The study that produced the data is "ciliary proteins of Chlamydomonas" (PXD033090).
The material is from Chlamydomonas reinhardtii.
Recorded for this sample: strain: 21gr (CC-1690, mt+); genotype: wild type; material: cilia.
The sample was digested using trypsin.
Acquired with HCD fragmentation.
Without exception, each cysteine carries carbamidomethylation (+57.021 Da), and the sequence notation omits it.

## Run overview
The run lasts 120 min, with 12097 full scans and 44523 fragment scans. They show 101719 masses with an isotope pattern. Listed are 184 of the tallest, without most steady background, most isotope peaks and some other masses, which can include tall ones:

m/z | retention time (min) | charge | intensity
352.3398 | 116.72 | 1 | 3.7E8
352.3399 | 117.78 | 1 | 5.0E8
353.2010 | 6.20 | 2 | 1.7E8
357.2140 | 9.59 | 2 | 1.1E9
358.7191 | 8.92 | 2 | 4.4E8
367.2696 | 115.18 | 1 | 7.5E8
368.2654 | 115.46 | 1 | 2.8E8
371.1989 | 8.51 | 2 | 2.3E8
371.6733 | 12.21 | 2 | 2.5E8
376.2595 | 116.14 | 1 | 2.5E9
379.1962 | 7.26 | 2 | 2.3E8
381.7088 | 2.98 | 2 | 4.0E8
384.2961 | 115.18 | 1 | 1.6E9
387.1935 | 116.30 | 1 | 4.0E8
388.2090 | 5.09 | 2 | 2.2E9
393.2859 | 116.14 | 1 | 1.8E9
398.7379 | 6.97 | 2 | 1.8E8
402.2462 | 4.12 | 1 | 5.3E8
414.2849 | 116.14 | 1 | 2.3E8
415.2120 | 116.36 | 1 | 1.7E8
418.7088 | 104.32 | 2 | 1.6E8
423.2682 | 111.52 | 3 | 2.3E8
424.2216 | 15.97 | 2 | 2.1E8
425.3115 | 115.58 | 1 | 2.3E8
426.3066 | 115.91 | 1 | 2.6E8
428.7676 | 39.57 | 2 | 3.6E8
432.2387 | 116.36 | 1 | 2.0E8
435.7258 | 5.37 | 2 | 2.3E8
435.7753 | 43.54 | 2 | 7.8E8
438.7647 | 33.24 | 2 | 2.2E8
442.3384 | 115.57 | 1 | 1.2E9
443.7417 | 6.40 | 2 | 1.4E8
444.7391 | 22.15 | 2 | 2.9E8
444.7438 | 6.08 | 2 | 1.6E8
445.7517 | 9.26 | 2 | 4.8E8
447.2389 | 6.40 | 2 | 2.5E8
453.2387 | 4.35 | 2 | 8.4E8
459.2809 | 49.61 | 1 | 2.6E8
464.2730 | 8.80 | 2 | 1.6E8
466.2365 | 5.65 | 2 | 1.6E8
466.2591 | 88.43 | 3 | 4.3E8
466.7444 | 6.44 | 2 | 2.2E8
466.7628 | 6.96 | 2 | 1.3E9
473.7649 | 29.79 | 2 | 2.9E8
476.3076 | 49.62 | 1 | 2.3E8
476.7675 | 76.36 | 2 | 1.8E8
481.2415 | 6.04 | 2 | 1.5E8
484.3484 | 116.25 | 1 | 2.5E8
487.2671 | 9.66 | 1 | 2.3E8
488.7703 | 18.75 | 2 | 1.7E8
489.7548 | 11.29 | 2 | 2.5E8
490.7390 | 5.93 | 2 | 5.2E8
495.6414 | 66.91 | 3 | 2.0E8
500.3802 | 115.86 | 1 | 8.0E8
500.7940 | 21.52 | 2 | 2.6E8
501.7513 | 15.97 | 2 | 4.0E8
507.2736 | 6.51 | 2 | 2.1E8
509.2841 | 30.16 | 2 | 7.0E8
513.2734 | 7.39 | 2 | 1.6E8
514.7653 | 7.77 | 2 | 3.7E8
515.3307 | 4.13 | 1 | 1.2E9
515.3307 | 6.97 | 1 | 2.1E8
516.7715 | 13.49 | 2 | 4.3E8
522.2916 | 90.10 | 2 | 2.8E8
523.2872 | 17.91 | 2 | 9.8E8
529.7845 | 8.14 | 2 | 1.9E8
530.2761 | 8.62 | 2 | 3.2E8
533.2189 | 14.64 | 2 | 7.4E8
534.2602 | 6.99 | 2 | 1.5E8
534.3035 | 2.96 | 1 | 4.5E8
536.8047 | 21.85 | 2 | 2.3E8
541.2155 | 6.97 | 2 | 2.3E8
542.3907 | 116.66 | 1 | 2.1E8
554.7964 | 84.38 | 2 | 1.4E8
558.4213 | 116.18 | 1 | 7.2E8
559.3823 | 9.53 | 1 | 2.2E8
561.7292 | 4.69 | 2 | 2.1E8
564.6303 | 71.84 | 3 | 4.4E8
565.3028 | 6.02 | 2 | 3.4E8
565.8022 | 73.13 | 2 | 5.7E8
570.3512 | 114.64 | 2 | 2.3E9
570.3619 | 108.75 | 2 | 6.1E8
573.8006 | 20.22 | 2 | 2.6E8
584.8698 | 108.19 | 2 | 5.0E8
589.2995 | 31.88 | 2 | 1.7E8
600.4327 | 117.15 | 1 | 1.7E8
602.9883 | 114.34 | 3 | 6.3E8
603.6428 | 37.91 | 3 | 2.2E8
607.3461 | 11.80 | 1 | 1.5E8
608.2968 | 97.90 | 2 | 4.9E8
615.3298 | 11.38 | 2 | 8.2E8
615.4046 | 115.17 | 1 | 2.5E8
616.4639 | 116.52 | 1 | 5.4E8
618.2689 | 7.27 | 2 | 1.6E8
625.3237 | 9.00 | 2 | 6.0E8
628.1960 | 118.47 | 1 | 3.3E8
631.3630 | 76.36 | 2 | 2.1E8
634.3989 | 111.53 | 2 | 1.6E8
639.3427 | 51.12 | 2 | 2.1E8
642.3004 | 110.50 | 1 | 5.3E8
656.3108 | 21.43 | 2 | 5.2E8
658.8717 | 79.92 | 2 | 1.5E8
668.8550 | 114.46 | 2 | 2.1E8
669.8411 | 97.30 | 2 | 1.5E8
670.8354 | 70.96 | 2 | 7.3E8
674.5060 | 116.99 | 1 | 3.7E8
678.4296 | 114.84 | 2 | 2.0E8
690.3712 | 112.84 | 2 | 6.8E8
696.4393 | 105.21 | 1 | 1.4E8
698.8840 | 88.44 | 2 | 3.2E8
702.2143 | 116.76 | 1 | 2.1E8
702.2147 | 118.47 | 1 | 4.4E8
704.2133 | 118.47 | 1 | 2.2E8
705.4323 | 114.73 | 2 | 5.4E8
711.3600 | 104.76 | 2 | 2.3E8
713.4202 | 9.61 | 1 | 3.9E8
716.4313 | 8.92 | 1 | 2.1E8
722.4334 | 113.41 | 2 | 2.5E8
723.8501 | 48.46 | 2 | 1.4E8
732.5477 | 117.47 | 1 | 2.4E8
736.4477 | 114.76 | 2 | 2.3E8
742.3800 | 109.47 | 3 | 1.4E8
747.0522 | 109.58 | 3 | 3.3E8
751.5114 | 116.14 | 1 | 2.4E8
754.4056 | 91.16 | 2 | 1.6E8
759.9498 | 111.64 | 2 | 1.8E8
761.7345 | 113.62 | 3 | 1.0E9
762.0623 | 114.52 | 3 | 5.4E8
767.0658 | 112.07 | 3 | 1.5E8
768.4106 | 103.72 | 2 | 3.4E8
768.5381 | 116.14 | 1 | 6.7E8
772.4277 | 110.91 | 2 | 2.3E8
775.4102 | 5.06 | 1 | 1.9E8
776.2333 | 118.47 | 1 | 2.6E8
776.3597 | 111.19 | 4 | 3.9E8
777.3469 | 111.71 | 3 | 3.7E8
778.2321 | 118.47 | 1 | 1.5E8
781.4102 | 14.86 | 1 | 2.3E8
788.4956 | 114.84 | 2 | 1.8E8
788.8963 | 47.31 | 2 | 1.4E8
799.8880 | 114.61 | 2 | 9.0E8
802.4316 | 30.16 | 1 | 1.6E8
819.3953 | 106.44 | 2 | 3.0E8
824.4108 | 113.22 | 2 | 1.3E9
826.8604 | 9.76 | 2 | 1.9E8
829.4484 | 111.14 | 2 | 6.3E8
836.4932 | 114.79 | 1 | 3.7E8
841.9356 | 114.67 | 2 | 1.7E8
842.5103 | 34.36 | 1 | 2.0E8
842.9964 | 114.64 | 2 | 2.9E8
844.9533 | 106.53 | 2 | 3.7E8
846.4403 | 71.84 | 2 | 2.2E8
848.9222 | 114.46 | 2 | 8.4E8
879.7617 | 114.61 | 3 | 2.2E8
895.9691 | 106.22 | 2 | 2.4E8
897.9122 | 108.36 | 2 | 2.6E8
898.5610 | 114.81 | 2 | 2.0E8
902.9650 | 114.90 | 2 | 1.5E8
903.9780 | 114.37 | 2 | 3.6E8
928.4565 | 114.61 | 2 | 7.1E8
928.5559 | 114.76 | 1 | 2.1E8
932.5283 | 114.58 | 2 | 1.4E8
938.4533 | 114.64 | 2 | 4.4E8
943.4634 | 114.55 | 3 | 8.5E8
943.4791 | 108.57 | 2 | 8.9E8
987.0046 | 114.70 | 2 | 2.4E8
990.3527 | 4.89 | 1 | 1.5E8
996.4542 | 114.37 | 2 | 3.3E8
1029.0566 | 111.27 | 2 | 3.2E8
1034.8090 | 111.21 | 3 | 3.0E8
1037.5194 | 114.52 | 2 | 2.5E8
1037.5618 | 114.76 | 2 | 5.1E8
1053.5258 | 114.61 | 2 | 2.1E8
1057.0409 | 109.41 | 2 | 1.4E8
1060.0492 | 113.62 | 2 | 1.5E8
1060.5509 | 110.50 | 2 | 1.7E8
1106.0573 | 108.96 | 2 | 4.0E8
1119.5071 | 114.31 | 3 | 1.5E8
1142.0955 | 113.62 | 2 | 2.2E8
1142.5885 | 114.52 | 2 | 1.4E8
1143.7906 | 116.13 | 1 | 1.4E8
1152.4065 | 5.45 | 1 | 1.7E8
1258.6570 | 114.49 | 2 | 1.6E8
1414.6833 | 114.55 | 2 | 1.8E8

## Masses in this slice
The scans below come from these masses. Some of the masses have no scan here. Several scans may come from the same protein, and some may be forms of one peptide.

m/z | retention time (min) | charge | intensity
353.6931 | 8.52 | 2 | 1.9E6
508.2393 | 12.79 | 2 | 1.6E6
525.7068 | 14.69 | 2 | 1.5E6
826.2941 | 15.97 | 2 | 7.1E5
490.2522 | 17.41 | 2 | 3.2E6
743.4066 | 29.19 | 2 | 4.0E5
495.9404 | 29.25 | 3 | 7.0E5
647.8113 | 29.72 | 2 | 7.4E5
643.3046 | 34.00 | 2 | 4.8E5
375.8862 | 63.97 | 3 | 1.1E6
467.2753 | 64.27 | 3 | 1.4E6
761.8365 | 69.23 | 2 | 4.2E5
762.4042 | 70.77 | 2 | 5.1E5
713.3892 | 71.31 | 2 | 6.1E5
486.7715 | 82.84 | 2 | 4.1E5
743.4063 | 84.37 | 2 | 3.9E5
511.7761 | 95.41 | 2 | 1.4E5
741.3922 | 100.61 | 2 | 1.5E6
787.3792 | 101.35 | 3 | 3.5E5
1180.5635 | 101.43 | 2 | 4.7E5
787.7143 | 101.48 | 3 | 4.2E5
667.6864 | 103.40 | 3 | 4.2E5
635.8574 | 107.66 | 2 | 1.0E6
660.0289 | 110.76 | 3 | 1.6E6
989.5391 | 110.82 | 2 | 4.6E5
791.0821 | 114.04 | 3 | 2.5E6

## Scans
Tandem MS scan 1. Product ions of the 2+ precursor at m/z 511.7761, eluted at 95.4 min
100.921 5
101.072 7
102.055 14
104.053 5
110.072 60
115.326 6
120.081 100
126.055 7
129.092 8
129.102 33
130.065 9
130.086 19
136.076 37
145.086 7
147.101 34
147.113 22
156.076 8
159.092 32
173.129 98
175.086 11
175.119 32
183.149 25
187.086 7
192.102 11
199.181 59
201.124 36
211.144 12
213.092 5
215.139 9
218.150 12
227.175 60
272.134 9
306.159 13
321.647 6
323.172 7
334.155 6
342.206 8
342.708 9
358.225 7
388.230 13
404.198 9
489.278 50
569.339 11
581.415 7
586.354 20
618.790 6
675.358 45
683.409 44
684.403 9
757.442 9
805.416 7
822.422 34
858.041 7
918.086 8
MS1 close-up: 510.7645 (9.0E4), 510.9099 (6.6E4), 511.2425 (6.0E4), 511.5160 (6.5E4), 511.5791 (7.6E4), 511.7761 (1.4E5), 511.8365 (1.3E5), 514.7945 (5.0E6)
Peaks accounted for:
175.12	y1 +R
388.23	y3 +VN
489.28	y4 +T
675.36	y5 +W
822.42	y6 +F
201.12	b2 +SL
272.13	y2-17
173.13	a2
120.08	immonium F
159.09	immonium W
Putative peptide: SLFWTVNR (confidence 90%)

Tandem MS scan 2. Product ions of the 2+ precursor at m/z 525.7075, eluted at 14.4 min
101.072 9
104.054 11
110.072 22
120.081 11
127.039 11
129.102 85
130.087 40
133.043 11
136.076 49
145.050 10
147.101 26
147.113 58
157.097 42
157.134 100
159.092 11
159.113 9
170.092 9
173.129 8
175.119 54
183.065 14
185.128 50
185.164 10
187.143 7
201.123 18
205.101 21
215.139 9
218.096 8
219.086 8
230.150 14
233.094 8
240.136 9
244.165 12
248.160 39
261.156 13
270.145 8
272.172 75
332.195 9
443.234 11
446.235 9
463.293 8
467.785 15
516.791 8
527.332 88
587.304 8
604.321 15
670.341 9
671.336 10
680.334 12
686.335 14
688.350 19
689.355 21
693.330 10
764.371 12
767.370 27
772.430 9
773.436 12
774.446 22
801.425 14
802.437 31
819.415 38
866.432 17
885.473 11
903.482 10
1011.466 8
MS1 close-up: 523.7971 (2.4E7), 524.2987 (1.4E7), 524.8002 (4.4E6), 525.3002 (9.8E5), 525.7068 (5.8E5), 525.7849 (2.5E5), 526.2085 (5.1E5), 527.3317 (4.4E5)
Peaks accounted for: -
Putative peptide: no reliable match

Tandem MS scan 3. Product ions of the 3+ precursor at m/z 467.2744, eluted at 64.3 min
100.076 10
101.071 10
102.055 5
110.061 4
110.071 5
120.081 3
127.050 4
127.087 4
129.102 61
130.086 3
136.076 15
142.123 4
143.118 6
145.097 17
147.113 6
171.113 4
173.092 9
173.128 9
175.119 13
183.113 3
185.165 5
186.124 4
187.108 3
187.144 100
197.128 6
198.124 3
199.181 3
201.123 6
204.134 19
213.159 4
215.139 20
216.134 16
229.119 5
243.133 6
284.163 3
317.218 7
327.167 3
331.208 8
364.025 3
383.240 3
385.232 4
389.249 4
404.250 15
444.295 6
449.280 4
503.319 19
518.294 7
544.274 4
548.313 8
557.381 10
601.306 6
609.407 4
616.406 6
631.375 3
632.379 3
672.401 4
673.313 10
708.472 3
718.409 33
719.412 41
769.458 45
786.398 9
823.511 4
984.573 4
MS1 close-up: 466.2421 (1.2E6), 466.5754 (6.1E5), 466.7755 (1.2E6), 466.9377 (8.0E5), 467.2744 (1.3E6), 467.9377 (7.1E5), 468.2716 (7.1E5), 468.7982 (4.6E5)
Peaks accounted for:
175.12	y1 +R
331.21	y3 +GV
444.30	y4 +L
557.38	y5 +I
672.40	y6 +D
769.46	y7 +P
385.23	y7^2
449.28	y8^2 +K
984.57	y9 +S
173.09	b2 +AT
548.31	y10-18^2
145.10	a2
102.06	immonium E
Putative peptide: ATIESKPDILGVR as its M+1 isotope (confidence 90%)

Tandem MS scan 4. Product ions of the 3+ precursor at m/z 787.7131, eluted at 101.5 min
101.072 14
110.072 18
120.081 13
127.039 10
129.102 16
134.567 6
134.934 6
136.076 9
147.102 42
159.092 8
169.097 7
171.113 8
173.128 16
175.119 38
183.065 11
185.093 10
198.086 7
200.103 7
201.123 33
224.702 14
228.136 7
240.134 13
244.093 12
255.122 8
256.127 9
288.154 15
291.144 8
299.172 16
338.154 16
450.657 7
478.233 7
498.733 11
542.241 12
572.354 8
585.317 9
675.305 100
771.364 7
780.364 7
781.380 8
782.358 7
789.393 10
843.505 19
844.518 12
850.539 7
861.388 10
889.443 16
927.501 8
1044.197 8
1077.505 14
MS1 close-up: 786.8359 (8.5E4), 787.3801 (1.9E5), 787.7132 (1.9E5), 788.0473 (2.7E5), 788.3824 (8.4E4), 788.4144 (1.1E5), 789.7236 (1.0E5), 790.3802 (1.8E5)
Peaks accounted for:
175.12	y1 +R
675.31	y6
338.15	y6^2
889.44	y8 +TL
1077.51	y10 +ST
201.12	b2 +SL
288.15	b3 +S
771.36	y7-17
173.13	a2
781.38	precursor-18^3
200.10	internal AAG
240.13	internal PAA
256.13	internal SPA
159.09	immonium W
Putative peptide: SLSPAAGGPSGWNTSTTLPSSNDR as its M+1 isotope (confidence 90%)

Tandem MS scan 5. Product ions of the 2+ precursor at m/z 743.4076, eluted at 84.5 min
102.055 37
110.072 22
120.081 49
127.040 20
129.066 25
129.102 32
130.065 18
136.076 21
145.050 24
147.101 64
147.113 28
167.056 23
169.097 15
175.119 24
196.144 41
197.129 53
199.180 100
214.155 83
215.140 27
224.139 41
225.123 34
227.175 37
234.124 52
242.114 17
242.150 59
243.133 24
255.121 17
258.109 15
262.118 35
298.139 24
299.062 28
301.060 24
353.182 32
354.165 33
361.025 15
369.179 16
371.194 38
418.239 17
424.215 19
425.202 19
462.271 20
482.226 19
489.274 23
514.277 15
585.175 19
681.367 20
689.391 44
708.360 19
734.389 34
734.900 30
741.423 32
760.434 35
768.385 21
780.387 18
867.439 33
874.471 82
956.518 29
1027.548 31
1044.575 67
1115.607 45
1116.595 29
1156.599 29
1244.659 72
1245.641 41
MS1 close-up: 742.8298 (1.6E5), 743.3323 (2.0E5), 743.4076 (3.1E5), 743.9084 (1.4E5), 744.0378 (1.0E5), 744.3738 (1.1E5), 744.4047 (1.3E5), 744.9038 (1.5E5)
Peaks accounted for:
175.12	y1 +R
418.24	y4 +ATA
489.27	y5 +A
689.39	y7 +SL
760.43	y8 +A
874.47	y9 +N
1044.58	y11 +GL
1115.61	y12 +A
1244.66	y13 +E
242.15	b2 +QL
371.19	b3 +E
1027.55	y11-17
514.28	y11-17^2
224.14	b2-18
225.12	b2-17
353.18	b3-18
354.17	b3-17
424.22	b4-18
425.20	b4-17
482.23	b5-17
708.36	b7-18
780.39	b8-17
214.16	a2
734.39	precursor-18^2
734.90	precursor-17^2
129.07	internal AG
215.14	internal LE-28
243.13	internal LE
258.11	internal EAG
102.06	immonium E
Putative peptide: QLEAGLNASLAATAR (confidence 99%)

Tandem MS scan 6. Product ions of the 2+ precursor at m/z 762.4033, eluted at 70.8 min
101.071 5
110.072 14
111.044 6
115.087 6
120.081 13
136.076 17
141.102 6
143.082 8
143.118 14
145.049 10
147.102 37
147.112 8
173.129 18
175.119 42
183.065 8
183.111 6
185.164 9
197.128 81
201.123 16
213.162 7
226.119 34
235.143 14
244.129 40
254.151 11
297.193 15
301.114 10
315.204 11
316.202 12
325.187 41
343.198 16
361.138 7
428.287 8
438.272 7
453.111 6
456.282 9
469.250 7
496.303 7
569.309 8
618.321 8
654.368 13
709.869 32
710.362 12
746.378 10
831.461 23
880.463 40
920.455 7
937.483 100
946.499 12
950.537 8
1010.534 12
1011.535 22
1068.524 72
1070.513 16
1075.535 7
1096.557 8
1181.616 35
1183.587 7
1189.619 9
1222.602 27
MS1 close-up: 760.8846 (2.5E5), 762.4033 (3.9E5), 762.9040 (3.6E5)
Peaks accounted for:
175.12	y1 +R
496.30	y4 +AHL
654.37	y6 +SA
880.46	y8 +PE
937.48	y9 +G
469.25	y9^2
1068.52	y10 +M
1181.62	y11 +L
143.08	b2 +AA
244.13	b3 +T
343.20	b4 +V
456.28	b5 +L
920.46	y9-17
226.12	b3-18
325.19	b4-18
438.27	b5-18
569.31	b6-18
115.09	a2
315.20	a4
428.29	a5
173.13	internal TV-28
183.11	internal TV-18
185.16	internal VL-28
201.12	internal TV
213.16	internal VL
110.07	immonium H
Putative peptide: AATVLMGPESAAHLR (confidence 99%)

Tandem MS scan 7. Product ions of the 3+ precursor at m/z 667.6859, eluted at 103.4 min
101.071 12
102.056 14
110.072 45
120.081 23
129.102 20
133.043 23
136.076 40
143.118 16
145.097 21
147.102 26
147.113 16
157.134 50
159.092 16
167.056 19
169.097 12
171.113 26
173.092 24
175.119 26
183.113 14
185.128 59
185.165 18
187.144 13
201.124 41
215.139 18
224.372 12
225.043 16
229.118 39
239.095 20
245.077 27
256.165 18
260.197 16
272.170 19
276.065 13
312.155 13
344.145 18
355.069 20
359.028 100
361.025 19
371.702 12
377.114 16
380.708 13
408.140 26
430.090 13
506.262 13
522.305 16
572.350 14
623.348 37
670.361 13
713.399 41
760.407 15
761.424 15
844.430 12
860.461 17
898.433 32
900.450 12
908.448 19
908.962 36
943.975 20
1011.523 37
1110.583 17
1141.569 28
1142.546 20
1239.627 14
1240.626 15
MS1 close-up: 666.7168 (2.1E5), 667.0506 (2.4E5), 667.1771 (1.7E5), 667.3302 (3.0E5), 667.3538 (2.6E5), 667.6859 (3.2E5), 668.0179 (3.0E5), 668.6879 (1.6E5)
Peaks accounted for:
175.12	y1 +R
522.31	y4 +SIF
623.35	y5 +T
760.41	y6 +H
380.71	y6^2
908.45	y15^2
943.98	y16^2 +A
185.13	b2 +LA
1141.57	b10
1240.63	b11 +V
371.70	y6-18^2
157.13	a2
102.06	immonium E
110.07	immonium H
120.08	immonium F
159.09	immonium W
Putative peptide: LAEATRPTWDVHTSIFR as its M+1 isotope (confidence 90%)

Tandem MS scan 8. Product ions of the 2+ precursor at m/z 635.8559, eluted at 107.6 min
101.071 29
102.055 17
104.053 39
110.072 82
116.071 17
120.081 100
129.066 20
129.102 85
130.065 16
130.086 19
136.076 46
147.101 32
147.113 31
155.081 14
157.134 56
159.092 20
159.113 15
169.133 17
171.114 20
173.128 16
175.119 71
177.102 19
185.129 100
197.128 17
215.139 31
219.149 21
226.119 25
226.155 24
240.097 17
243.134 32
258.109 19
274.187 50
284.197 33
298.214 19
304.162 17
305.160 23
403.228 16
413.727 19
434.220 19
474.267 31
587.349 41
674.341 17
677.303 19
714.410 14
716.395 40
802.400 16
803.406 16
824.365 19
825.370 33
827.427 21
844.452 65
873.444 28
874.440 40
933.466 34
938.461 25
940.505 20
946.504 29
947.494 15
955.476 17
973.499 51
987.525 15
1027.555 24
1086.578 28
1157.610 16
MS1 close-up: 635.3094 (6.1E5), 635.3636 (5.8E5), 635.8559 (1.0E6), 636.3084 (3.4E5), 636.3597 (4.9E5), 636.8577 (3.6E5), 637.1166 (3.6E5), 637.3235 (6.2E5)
Peaks accounted for:
175.12	y1 +R
274.19	y2 +V
403.23	y3 +E
474.27	y4 +A
587.35	y5 +L
716.40	y6 +E
844.45	y7 +Q
973.50	y8 +E
1086.58	y9 +L
1157.61	y10 +A
185.13	b2 +LA
298.21	b3 +L
827.43	y7-17
413.73	y7-18^2
955.48	y8-18
157.13	a2
101.07	immonium Q
102.06	immonium E
Putative peptide: LALEQELAEVR (confidence 99%)

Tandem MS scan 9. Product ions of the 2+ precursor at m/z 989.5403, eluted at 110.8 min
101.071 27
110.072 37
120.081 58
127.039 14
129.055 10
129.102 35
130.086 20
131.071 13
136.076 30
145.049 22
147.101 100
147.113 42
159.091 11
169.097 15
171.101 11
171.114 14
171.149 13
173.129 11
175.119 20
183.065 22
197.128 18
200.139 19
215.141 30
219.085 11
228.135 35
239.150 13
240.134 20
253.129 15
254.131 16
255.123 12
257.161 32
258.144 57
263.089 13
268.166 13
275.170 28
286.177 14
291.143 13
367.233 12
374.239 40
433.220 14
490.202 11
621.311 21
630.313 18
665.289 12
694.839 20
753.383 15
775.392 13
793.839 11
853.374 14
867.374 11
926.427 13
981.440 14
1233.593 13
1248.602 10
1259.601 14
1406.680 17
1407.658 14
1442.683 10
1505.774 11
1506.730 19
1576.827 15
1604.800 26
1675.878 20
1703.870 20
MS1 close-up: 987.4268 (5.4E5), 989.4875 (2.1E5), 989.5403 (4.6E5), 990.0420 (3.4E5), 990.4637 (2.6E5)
Peaks accounted for:
147.11	y1 +K
275.17	y2 +Q
374.24	y3 +V
630.31	b11^2
1406.68	b12 +F
1505.77	b13 +V
753.38	b13^2
1604.80	b14 +V
1703.87	b15 +V
129.10	y1-18
130.09	y1-17
257.16	y2-18
258.14	y2-17
621.31	b11-18^2
694.84	b12-18^2
215.14	a2
1576.83	a14
268.17	internal AIT-18
286.18	internal AIT
101.07	immonium Q
120.08	immonium F
136.08	immonium Y
Putative peptide: ELEEGYRPAITFVVVQK (confidence 90%)

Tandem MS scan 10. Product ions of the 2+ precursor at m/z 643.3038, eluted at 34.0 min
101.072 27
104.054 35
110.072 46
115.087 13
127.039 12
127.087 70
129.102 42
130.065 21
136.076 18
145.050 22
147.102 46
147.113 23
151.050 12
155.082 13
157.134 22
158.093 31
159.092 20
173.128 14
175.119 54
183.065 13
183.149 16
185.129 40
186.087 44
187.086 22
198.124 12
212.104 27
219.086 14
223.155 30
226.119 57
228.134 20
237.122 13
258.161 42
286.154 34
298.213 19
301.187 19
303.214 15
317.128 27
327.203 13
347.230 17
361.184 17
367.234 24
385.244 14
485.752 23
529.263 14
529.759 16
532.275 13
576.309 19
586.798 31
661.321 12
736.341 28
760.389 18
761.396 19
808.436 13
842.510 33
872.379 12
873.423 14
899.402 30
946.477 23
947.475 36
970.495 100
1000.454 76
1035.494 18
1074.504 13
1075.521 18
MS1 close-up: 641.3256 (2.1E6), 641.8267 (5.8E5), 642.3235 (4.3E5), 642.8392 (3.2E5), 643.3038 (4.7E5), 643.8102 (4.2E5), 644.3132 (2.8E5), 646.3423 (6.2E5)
Peaks accounted for:
175.12	y1 +R
576.31	y5
736.34	y6 +C
899.40	y7 +Y
1000.45	y8 +T
286.15	b2 +VW
158.09	y1-17
258.16	a2
101.07	immonium Q
136.08	immonium Y
159.09	immonium W
Putative peptide: VWTYCTAQTR (confidence 99%)

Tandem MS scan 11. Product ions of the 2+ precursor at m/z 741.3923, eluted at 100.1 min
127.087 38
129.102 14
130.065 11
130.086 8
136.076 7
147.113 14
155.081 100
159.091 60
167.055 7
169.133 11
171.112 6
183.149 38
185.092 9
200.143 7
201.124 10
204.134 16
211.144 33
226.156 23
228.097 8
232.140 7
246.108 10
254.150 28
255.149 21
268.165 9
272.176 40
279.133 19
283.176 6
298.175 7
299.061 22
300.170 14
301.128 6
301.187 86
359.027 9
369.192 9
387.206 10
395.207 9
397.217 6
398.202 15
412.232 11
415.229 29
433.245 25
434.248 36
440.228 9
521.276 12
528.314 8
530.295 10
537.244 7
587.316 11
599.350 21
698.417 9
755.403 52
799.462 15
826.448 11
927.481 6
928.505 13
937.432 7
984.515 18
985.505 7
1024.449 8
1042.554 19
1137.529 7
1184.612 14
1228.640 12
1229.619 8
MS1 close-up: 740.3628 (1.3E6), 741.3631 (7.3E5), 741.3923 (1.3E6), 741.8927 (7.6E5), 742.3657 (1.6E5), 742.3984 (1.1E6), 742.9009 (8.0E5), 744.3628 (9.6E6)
Peaks accounted for:
147.11	y1 +K
204.13	y2 +G
301.19	y3 +P
415.23	y4 +N
528.31	y5 +L
599.35	y6 +A
698.42	y7 +V
799.46	y8 +T
928.51	y9 +E
1042.55	y10 +N
1228.64	y11 +W
155.08	b2 +GP
254.15	b3 +V
440.23	b4 +W
129.10	y1-18
130.09	y1-17
283.18	y3-18
397.22	y4-18
398.20	y4-17
537.24	b5-17
937.43	b9-17
127.09	a2
226.16	a3
412.23	a4
171.11	internal VA
201.12	internal TV
301.13	internal WN
159.09	immonium W
Putative peptide: GPVWNETVALNPGK (confidence 99%)

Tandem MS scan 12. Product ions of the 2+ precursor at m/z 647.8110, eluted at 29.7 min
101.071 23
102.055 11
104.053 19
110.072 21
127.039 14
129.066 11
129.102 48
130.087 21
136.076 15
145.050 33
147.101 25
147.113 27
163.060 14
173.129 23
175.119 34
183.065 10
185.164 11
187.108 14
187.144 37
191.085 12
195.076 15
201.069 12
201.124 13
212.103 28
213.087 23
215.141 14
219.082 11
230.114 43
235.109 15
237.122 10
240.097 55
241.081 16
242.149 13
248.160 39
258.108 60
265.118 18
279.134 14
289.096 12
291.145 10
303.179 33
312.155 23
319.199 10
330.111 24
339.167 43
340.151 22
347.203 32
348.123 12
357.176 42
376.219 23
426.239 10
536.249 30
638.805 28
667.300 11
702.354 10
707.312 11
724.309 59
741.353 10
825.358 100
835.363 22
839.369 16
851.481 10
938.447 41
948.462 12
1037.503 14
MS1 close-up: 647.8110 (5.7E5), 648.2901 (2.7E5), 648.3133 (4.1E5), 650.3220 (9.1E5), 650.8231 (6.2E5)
Peaks accounted for:
147.11	y1 +K
248.16	y2 +T
319.20	y3 +A
376.22	y4 +G
536.25	y5 +C
724.31	y7 +GM
825.36	y8 +T
938.45	y9 +I
1037.50	y10 +V
258.11	b2 +QE
357.18	b3 +V
129.10	y1-18
130.09	y1-17
240.10	b2-18
241.08	b2-17
339.17	b3-18
340.15	b3-17
741.35	b7-18
101.07	a1
230.11	a2
638.81	precursor-18^2
129.07	internal GA
289.10	internal CGA
102.06	immonium E
104.05	immonium M
Putative peptide: QEVITGMCGATK (confidence 99%)

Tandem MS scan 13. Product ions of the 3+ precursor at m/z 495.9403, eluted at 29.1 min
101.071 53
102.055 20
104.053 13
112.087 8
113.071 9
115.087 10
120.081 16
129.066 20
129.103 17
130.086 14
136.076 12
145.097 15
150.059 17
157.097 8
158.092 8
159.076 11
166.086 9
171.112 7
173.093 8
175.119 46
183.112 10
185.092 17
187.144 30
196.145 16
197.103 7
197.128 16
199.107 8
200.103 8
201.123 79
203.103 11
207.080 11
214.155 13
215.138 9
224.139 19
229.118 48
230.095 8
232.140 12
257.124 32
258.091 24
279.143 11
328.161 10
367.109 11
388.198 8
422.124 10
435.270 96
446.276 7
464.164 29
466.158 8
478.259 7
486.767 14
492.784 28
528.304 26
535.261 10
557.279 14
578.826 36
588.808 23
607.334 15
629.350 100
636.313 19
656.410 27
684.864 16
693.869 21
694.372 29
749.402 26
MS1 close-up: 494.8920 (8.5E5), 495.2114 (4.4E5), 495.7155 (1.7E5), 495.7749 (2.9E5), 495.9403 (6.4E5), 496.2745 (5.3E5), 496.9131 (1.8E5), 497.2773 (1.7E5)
Peaks accounted for:
175.12	y1 +R
446.28	y4 +GIT
656.41	y6 +PL
435.27	y8^2 +GR
492.78	y9^2 +D
528.30	y10^2 +A
578.83	y11^2 +T
629.35	y12^2 +T
693.87	y13^2 +E
229.12	b2 +VE
158.09	y1-17
684.86	y13-18^2
201.12	a2
145.10	internal TA-28
171.11	internal LG
173.09	internal TA
185.09	internal TT-18
187.14	internal IT-28
197.13	internal IT-18
203.10	internal TT
215.14	internal IT
102.06	immonium E
112.09	immonium R-17
694.37	y13^2 M+1
Putative peptide: VETTADGRPLGITR (confidence 99%)

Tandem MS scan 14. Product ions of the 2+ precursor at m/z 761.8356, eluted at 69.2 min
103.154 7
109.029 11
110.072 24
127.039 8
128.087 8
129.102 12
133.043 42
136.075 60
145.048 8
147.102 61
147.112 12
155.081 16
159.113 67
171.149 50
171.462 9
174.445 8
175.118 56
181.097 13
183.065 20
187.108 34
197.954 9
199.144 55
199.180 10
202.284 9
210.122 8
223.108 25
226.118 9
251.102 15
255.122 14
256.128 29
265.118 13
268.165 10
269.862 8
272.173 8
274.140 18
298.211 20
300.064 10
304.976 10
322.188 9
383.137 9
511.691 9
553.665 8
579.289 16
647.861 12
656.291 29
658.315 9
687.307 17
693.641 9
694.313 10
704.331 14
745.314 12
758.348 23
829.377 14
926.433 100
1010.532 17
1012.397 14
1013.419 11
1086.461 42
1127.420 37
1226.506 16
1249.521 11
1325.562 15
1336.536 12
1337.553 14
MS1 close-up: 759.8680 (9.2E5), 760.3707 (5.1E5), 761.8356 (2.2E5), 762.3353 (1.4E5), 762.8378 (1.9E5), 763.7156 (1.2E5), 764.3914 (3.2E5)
Peaks accounted for:
175.12	y1 +R
687.31	y5
758.35	y6 +A
829.38	y7 +A
926.43	y8 +P
1086.46	y9 +C
1249.52	y10 +Y
1336.54	y11 +S
187.11	b2 +SV
274.14	b3 +S
256.13	b3-18
159.11	a2
133.04	immonium C(cam)
136.08	immonium Y
Putative peptide: SVSYCPAAYYADR (confidence 99%)
Further peaks fit a co-eluting peptide: VVVVDSCADAGEFR (2+), giving b2 199.14, b3 298.21, y2 322.19, y5 579.29, y6 694.31, y11 1226.51

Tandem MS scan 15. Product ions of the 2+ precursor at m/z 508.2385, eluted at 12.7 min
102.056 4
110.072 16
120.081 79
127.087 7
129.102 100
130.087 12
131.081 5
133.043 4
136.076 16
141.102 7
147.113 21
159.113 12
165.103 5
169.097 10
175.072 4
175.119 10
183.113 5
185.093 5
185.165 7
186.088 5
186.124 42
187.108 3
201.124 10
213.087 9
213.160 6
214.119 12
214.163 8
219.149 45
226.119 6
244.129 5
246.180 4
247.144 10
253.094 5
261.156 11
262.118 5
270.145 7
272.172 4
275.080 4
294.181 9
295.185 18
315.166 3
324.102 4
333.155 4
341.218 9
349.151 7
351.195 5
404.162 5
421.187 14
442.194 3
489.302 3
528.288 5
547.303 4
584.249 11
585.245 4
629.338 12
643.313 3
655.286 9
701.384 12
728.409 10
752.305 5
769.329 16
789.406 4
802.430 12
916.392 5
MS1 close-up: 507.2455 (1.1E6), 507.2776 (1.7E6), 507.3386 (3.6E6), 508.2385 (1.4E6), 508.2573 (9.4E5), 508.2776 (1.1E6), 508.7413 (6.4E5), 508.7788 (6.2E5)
Peaks accounted for:
147.11	y1 +K
261.16	y2 +N
421.19	y3 +C
584.25	y4 +Y
655.29	y5 +A
769.33	y6 +N
916.39	y7 +F
247.14	b2 +VF
129.10	y1-18
130.09	y1-17
244.13	y2-17
404.16	y3-17
752.31	y6-17
219.15	a2
333.16	internal FNA
349.15	internal NAY
120.08	immonium F
133.04	immonium C(cam)
136.08	immonium Y
Putative peptide: VFNAYCNK (confidence 99%)
Further peaks fit a co-eluting peptide: NVTPDQTLK (2+), giving b2 214.12, b3 315.17, y4 489.30, y6 701.38, y7 802.43

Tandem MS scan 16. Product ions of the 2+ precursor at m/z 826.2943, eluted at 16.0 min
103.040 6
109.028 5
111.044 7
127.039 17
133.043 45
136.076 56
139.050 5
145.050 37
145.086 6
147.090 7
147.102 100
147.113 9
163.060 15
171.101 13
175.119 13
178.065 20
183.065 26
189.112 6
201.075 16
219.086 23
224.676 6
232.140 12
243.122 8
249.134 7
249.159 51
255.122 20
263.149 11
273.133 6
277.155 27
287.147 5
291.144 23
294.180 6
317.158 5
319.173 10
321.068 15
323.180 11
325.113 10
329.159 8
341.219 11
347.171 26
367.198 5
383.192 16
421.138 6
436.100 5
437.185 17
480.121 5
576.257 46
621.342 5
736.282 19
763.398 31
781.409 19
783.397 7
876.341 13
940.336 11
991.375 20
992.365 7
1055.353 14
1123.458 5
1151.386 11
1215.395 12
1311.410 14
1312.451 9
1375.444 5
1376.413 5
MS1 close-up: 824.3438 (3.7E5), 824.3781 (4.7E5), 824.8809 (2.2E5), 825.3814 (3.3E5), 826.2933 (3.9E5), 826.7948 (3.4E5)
Peaks accounted for:
175.12	y1 +R
232.14	y2 +G
319.17	y3 +S
576.26	y5 +PC
736.28	y6 +C
940.34	y8 +GM(ox)
1055.35	y9 +N(deam)
1215.40	y10 +C
1375.44	y11 +C
277.16	b2 +YL
437.19	b3 +C
876.34	y8-64
991.38	y9-64
249.16	a2
480.12	internal CN(deam)GM(ox)
133.04	immonium C(cam)
136.08	immonium Y
Putative peptide: YLCCN(deam)GM(ox)CPCSGR (confidence 99%)

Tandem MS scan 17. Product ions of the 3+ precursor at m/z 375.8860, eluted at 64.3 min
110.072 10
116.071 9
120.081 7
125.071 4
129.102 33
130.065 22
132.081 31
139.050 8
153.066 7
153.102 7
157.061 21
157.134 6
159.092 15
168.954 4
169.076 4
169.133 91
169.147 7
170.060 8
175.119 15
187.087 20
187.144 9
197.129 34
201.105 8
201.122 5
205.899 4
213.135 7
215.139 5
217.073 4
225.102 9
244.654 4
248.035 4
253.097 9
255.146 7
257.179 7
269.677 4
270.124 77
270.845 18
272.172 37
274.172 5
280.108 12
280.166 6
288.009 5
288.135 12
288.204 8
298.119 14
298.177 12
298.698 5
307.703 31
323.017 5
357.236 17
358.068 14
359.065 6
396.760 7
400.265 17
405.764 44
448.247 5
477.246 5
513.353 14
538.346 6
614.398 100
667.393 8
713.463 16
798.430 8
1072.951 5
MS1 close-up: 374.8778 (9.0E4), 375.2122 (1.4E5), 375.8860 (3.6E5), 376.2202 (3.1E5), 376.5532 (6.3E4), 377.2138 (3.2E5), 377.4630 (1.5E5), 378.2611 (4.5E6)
Peaks accounted for:
175.12	y1 +R
272.17	y2 +P
400.27	y3 +K
513.35	y4 +L
257.18	y4^2
614.40	y5 +T
307.70	y5^2
713.46	y6 +V
357.24	y6^2
405.76	y7^2 +P
270.85	y7^3
255.15	y2-17
298.70	y5-18^2
396.76	y7-18^2
298.12	b2-18
288.14	a2
280.17	internal PVT-18
298.18	internal PVT
159.09	immonium W
Putative peptide: EWPVTLKPR (confidence 99%)

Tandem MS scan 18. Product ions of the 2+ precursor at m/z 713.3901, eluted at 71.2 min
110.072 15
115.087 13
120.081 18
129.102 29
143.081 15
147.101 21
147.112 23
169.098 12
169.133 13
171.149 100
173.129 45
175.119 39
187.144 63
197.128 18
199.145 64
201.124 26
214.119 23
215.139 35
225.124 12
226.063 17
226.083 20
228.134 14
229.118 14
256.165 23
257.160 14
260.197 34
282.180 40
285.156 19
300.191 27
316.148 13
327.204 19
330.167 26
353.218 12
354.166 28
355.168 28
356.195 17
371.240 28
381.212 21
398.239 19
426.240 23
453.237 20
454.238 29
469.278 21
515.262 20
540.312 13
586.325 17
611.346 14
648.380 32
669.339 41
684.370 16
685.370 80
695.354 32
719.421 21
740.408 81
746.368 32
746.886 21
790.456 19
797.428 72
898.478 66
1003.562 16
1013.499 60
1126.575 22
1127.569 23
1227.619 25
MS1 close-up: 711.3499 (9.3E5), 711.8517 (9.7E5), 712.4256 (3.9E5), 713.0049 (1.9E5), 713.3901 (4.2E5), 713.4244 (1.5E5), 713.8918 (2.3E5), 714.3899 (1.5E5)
Peaks accounted for:
175.12	y1 +R
586.33	y5
740.41	y7 +PG
797.43	y8 +G
898.48	y9 +T
1013.50	y10 +D
1126.58	y11 +L
1227.62	y12 +T
199.15	b2 +VV
300.19	b3 +T
282.18	b3-18
611.35	b6-18
171.15	a2
330.17	internal TLD
1127.57	y11 M+1
Putative peptide: VVTLDTGPGPNSLR (confidence 99%)

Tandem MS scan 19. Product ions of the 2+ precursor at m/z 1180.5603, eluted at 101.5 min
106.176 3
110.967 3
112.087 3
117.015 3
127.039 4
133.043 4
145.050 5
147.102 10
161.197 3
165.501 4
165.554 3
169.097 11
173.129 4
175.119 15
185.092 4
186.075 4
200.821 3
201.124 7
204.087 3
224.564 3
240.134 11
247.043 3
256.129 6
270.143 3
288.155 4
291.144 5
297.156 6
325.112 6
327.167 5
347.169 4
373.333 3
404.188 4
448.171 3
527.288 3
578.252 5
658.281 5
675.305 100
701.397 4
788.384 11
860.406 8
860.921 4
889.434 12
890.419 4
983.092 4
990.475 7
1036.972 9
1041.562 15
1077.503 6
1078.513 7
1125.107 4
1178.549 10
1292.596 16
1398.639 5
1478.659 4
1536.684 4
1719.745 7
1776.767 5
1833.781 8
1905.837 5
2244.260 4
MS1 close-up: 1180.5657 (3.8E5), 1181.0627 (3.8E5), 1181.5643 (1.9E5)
Peaks accounted for:
175.12	y1 +R
404.19	y3 +ND
578.25	y5 +SS
675.31	y6 +P
788.38	y7 +L
889.43	y8 +T
990.48	y9 +T
1077.50	y10 +S
1178.55	y11 +T
1292.60	y12 +N
1478.66	y13 +W
860.41	y16^2 +PSG
1036.97	y21^2
201.12	b2 +SL
288.16	b3 +S
527.29	b6 +PAA
658.28	y6-17
270.14	b3-18
173.13	a2
169.10	internal PA
185.09	internal SP
240.13	internal PAA
256.13	internal SPA
297.16	internal PAAG
327.17	internal SPAA
112.09	immonium R-17
1078.51	y10 M+1
Putative peptide: SLSPAAGGPSGWNTSTTLPSSNDR (confidence 99%)

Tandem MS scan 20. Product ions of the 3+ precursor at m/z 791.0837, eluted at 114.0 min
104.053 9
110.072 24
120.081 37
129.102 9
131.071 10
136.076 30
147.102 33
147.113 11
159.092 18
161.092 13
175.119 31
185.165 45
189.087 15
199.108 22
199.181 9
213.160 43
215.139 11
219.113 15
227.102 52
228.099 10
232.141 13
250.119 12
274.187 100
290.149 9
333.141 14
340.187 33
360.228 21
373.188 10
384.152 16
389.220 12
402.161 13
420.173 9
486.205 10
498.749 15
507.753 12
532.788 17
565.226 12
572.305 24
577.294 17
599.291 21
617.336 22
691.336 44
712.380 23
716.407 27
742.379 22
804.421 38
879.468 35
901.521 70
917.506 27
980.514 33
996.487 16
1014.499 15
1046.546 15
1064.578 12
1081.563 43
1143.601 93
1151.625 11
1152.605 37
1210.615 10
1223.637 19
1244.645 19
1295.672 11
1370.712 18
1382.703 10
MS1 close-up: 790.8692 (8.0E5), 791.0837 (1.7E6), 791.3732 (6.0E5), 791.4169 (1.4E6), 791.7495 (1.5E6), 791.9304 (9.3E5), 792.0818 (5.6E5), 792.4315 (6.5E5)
Peaks accounted for:
175.12	y1 +R
274.19	y2 +V
577.29	y5 +STD
691.34	y6 +N
804.42	y7 +I
917.51	y8 +L
1046.55	y9 +E
1143.60	y10 +P
572.31	y10^2
1244.65	y11 +T
486.21	b4
599.29	b5 +L
712.38	b6 +L
1014.50	b9 +SNT
507.75	b9^2
996.49	b9-18
498.75	b9-18^2
1210.62	b11-18
161.09	internal ST-28
189.09	internal ST
199.11	internal TP
215.14	internal TL
227.10	internal PE
340.19	internal PEL
110.07	immonium H
120.08	immonium F
Putative peptide: FSHNLLSNTLTPELINSTDVR (confidence 99%)

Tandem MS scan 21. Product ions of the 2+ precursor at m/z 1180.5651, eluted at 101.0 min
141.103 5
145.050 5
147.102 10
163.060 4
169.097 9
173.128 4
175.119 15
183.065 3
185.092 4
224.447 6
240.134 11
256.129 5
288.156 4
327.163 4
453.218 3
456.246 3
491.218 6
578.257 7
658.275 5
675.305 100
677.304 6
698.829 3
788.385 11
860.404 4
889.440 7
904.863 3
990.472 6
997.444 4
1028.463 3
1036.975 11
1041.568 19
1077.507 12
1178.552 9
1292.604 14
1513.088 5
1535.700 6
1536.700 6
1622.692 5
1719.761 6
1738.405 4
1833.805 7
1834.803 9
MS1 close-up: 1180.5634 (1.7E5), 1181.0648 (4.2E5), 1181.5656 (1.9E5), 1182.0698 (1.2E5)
The same precursor as scan 19. Shared peaks include scan 19's y7, y8, y9, y10, y11, y12, y16^2 and y21^2.
Peaks accounted for:
175.12	y1 +R
491.22	y4 +SND
578.26	y5 +S
675.31	y6 +P
788.39	y7 +L
889.44	y8 +T
990.47	y9 +T
1077.51	y10 +S
1178.55	y11 +T
1292.60	y12 +N
1535.70	y14 +GW
1719.76	y16 +PS
860.40	y16^2
1833.81	y18 +GG
1036.98	y21^2 +PAA
288.16	b3 +SLS
456.25	b5 +PA
658.28	y6-17
1028.46	y21-17^2
173.13	a2
141.10	internal PA-28
169.10	internal PA
185.09	internal SP
240.13	internal PAA
256.13	internal SPA
327.16	internal SPAA
1536.70	y14 M+1
1834.80	y18 M+1
Putative peptide: SLSPAAGGPSGWNTSTTLPSSNDR (confidence 99%)

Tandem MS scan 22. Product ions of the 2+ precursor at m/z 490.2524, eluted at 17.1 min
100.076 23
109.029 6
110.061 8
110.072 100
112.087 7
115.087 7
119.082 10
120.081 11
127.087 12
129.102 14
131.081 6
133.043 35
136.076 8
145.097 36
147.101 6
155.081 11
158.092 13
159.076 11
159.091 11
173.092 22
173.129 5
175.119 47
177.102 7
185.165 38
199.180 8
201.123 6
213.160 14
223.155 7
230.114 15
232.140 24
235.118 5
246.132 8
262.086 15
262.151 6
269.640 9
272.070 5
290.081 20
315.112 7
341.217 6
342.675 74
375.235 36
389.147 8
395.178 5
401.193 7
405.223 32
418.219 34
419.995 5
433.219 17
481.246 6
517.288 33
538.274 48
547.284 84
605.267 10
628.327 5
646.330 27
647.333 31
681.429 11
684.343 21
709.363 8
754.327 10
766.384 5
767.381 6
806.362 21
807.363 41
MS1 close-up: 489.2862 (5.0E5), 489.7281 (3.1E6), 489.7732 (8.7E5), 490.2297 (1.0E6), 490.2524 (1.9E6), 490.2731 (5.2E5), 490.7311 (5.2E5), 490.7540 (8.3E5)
Peaks accounted for:
175.12	y1 +R
262.15	y2 +S
375.24	y3 +L
547.28	y5 +GD
684.34	y6 +H
342.68	y6^2
433.22	b4
605.27	b6 +GD
158.09	y1-17
155.08	a2
405.22	a4
481.25	precursor-18^2
110.07	immonium H
112.09	immonium R-17
Putative peptide: (pyro)-QALHGDLSR (confidence 70%)
Further peaks fit a co-eluting peptide: ATCEVWGR (2+), giving b2 173.09, y2 232.14, y3 418.22, y4 517.29, y5 646.33, y6 806.36

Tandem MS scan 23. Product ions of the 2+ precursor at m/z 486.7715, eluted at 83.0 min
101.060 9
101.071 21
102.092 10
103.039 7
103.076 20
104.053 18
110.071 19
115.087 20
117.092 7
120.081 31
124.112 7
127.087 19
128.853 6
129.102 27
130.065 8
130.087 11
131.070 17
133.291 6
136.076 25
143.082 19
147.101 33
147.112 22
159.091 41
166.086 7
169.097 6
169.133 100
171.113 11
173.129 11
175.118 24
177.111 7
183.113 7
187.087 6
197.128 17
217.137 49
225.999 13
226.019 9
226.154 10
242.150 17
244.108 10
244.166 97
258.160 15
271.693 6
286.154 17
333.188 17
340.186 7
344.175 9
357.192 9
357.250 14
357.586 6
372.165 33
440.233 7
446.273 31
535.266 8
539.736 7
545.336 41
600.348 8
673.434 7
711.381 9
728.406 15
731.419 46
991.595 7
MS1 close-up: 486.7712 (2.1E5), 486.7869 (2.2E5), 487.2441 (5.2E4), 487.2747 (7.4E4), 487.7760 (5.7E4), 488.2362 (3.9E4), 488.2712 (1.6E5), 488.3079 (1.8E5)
Peaks accounted for: -
Putative peptide: unidentified

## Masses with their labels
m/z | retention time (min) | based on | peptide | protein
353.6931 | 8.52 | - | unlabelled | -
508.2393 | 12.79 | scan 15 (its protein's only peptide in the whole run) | VFNAYCNK | Small ubiquitin-related modifier (A8J3A7) (rests on one peptide)
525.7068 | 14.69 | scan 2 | unlabelled | -
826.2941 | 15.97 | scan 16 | YLCCN(deam)GM(ox)CPCSGR | Uncharacterized protein (A0A2K3CQQ5)
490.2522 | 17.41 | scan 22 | (pyro)-QALHGDLSR (uncertain) | Uncharacterized protein (A0A2K3CQQ5), if the peptide is right
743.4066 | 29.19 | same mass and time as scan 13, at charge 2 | VETTADGRPLGITR | Argonaute-like protein (A0A2K3CW87)
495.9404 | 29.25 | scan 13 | VETTADGRPLGITR | Argonaute-like protein (A0A2K3CW87)
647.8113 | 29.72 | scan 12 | QEVITGMCGATK | Argonaute-like protein (A0A2K3CW87)
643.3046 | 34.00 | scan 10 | VWTYCTAQTR | Flagellar associated protein (A0A2K3CS70)
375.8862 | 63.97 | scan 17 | EWPVTLKPR | Argonaute-like protein (A0A2K3CW87)
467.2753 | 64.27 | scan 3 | ATIESKPDILGVR as its M+1 isotope | Uncharacterized protein (A0A2K3CSS5)
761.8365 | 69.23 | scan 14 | SVSYCPAAYYADR | a variant or close relative of Argonaute-like protein (A0A2K3CW87)
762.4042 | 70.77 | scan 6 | AATVLMGPESAAHLR | Flagellar associated protein (A0A2K3CS70)
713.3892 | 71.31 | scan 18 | VVTLDTGPGPNSLR | Flagellar associated protein (A0A2K3CS70)
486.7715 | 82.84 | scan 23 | unlabelled | -
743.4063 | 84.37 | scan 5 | QLEAGLNASLAATAR | Uncharacterized protein (A0A2K3CSS5)
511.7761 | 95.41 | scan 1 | SLFWTVNR | Flagellar associated protein (A0A2K3CS70)
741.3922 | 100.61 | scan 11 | GPVWNETVALNPGK | Uncharacterized protein (A0A2K3CSS5)
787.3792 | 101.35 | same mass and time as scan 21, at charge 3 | SLSPAAGGPSGWNTSTTLPSSNDR | Uncharacterized protein (A0A2K3CSS5)
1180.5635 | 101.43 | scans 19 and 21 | SLSPAAGGPSGWNTSTTLPSSNDR | Uncharacterized protein (A0A2K3CSS5)
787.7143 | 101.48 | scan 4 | SLSPAAGGPSGWNTSTTLPSSNDR as its M+1 isotope | Uncharacterized protein (A0A2K3CSS5)
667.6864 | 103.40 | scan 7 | LAEATRPTWDVHTSIFR as its M+1 isotope | Flagellar associated protein (A0A2K3CS70)
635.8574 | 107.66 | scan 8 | LALEQELAEVR | Flagellar associated protein (A0A2K3CS70)
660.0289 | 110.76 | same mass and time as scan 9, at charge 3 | ELEEGYRPAITFVVVQK | Argonaute-like protein (A0A2K3CW87)
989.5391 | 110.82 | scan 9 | ELEEGYRPAITFVVVQK | Argonaute-like protein (A0A2K3CW87)
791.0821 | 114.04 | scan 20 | FSHNLLSNTLTPELINSTDVR | Uncharacterized protein (A0A2K3CSS5)

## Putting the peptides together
- Scans 1, 6, 7, 8, 10 and 18: 6 peptides of Flagellar associated protein (CHLRE_16g696050v5, A0A2K3CS70). These scans cover residues 205-219, 281-294, 1171-1187, 1239-1249, 1402-1409 and 1613-1622 of its 1690 residues.
- Scans 3, 4, 5, 11, 19, 20 and 21: 5 peptides of Uncharacterized protein (CHLRE_16g650450v5, A0A2K3CSS5). These scans cover residues 15-41, 46-66, 86-109 and 112-126 of its 233 residues.
- Scans 9, 12, 13, 14 and 17: 5 peptides of Argonaute-like protein (CHLRE_16g689647v5, A0A2K3CW87) or of its close relatives.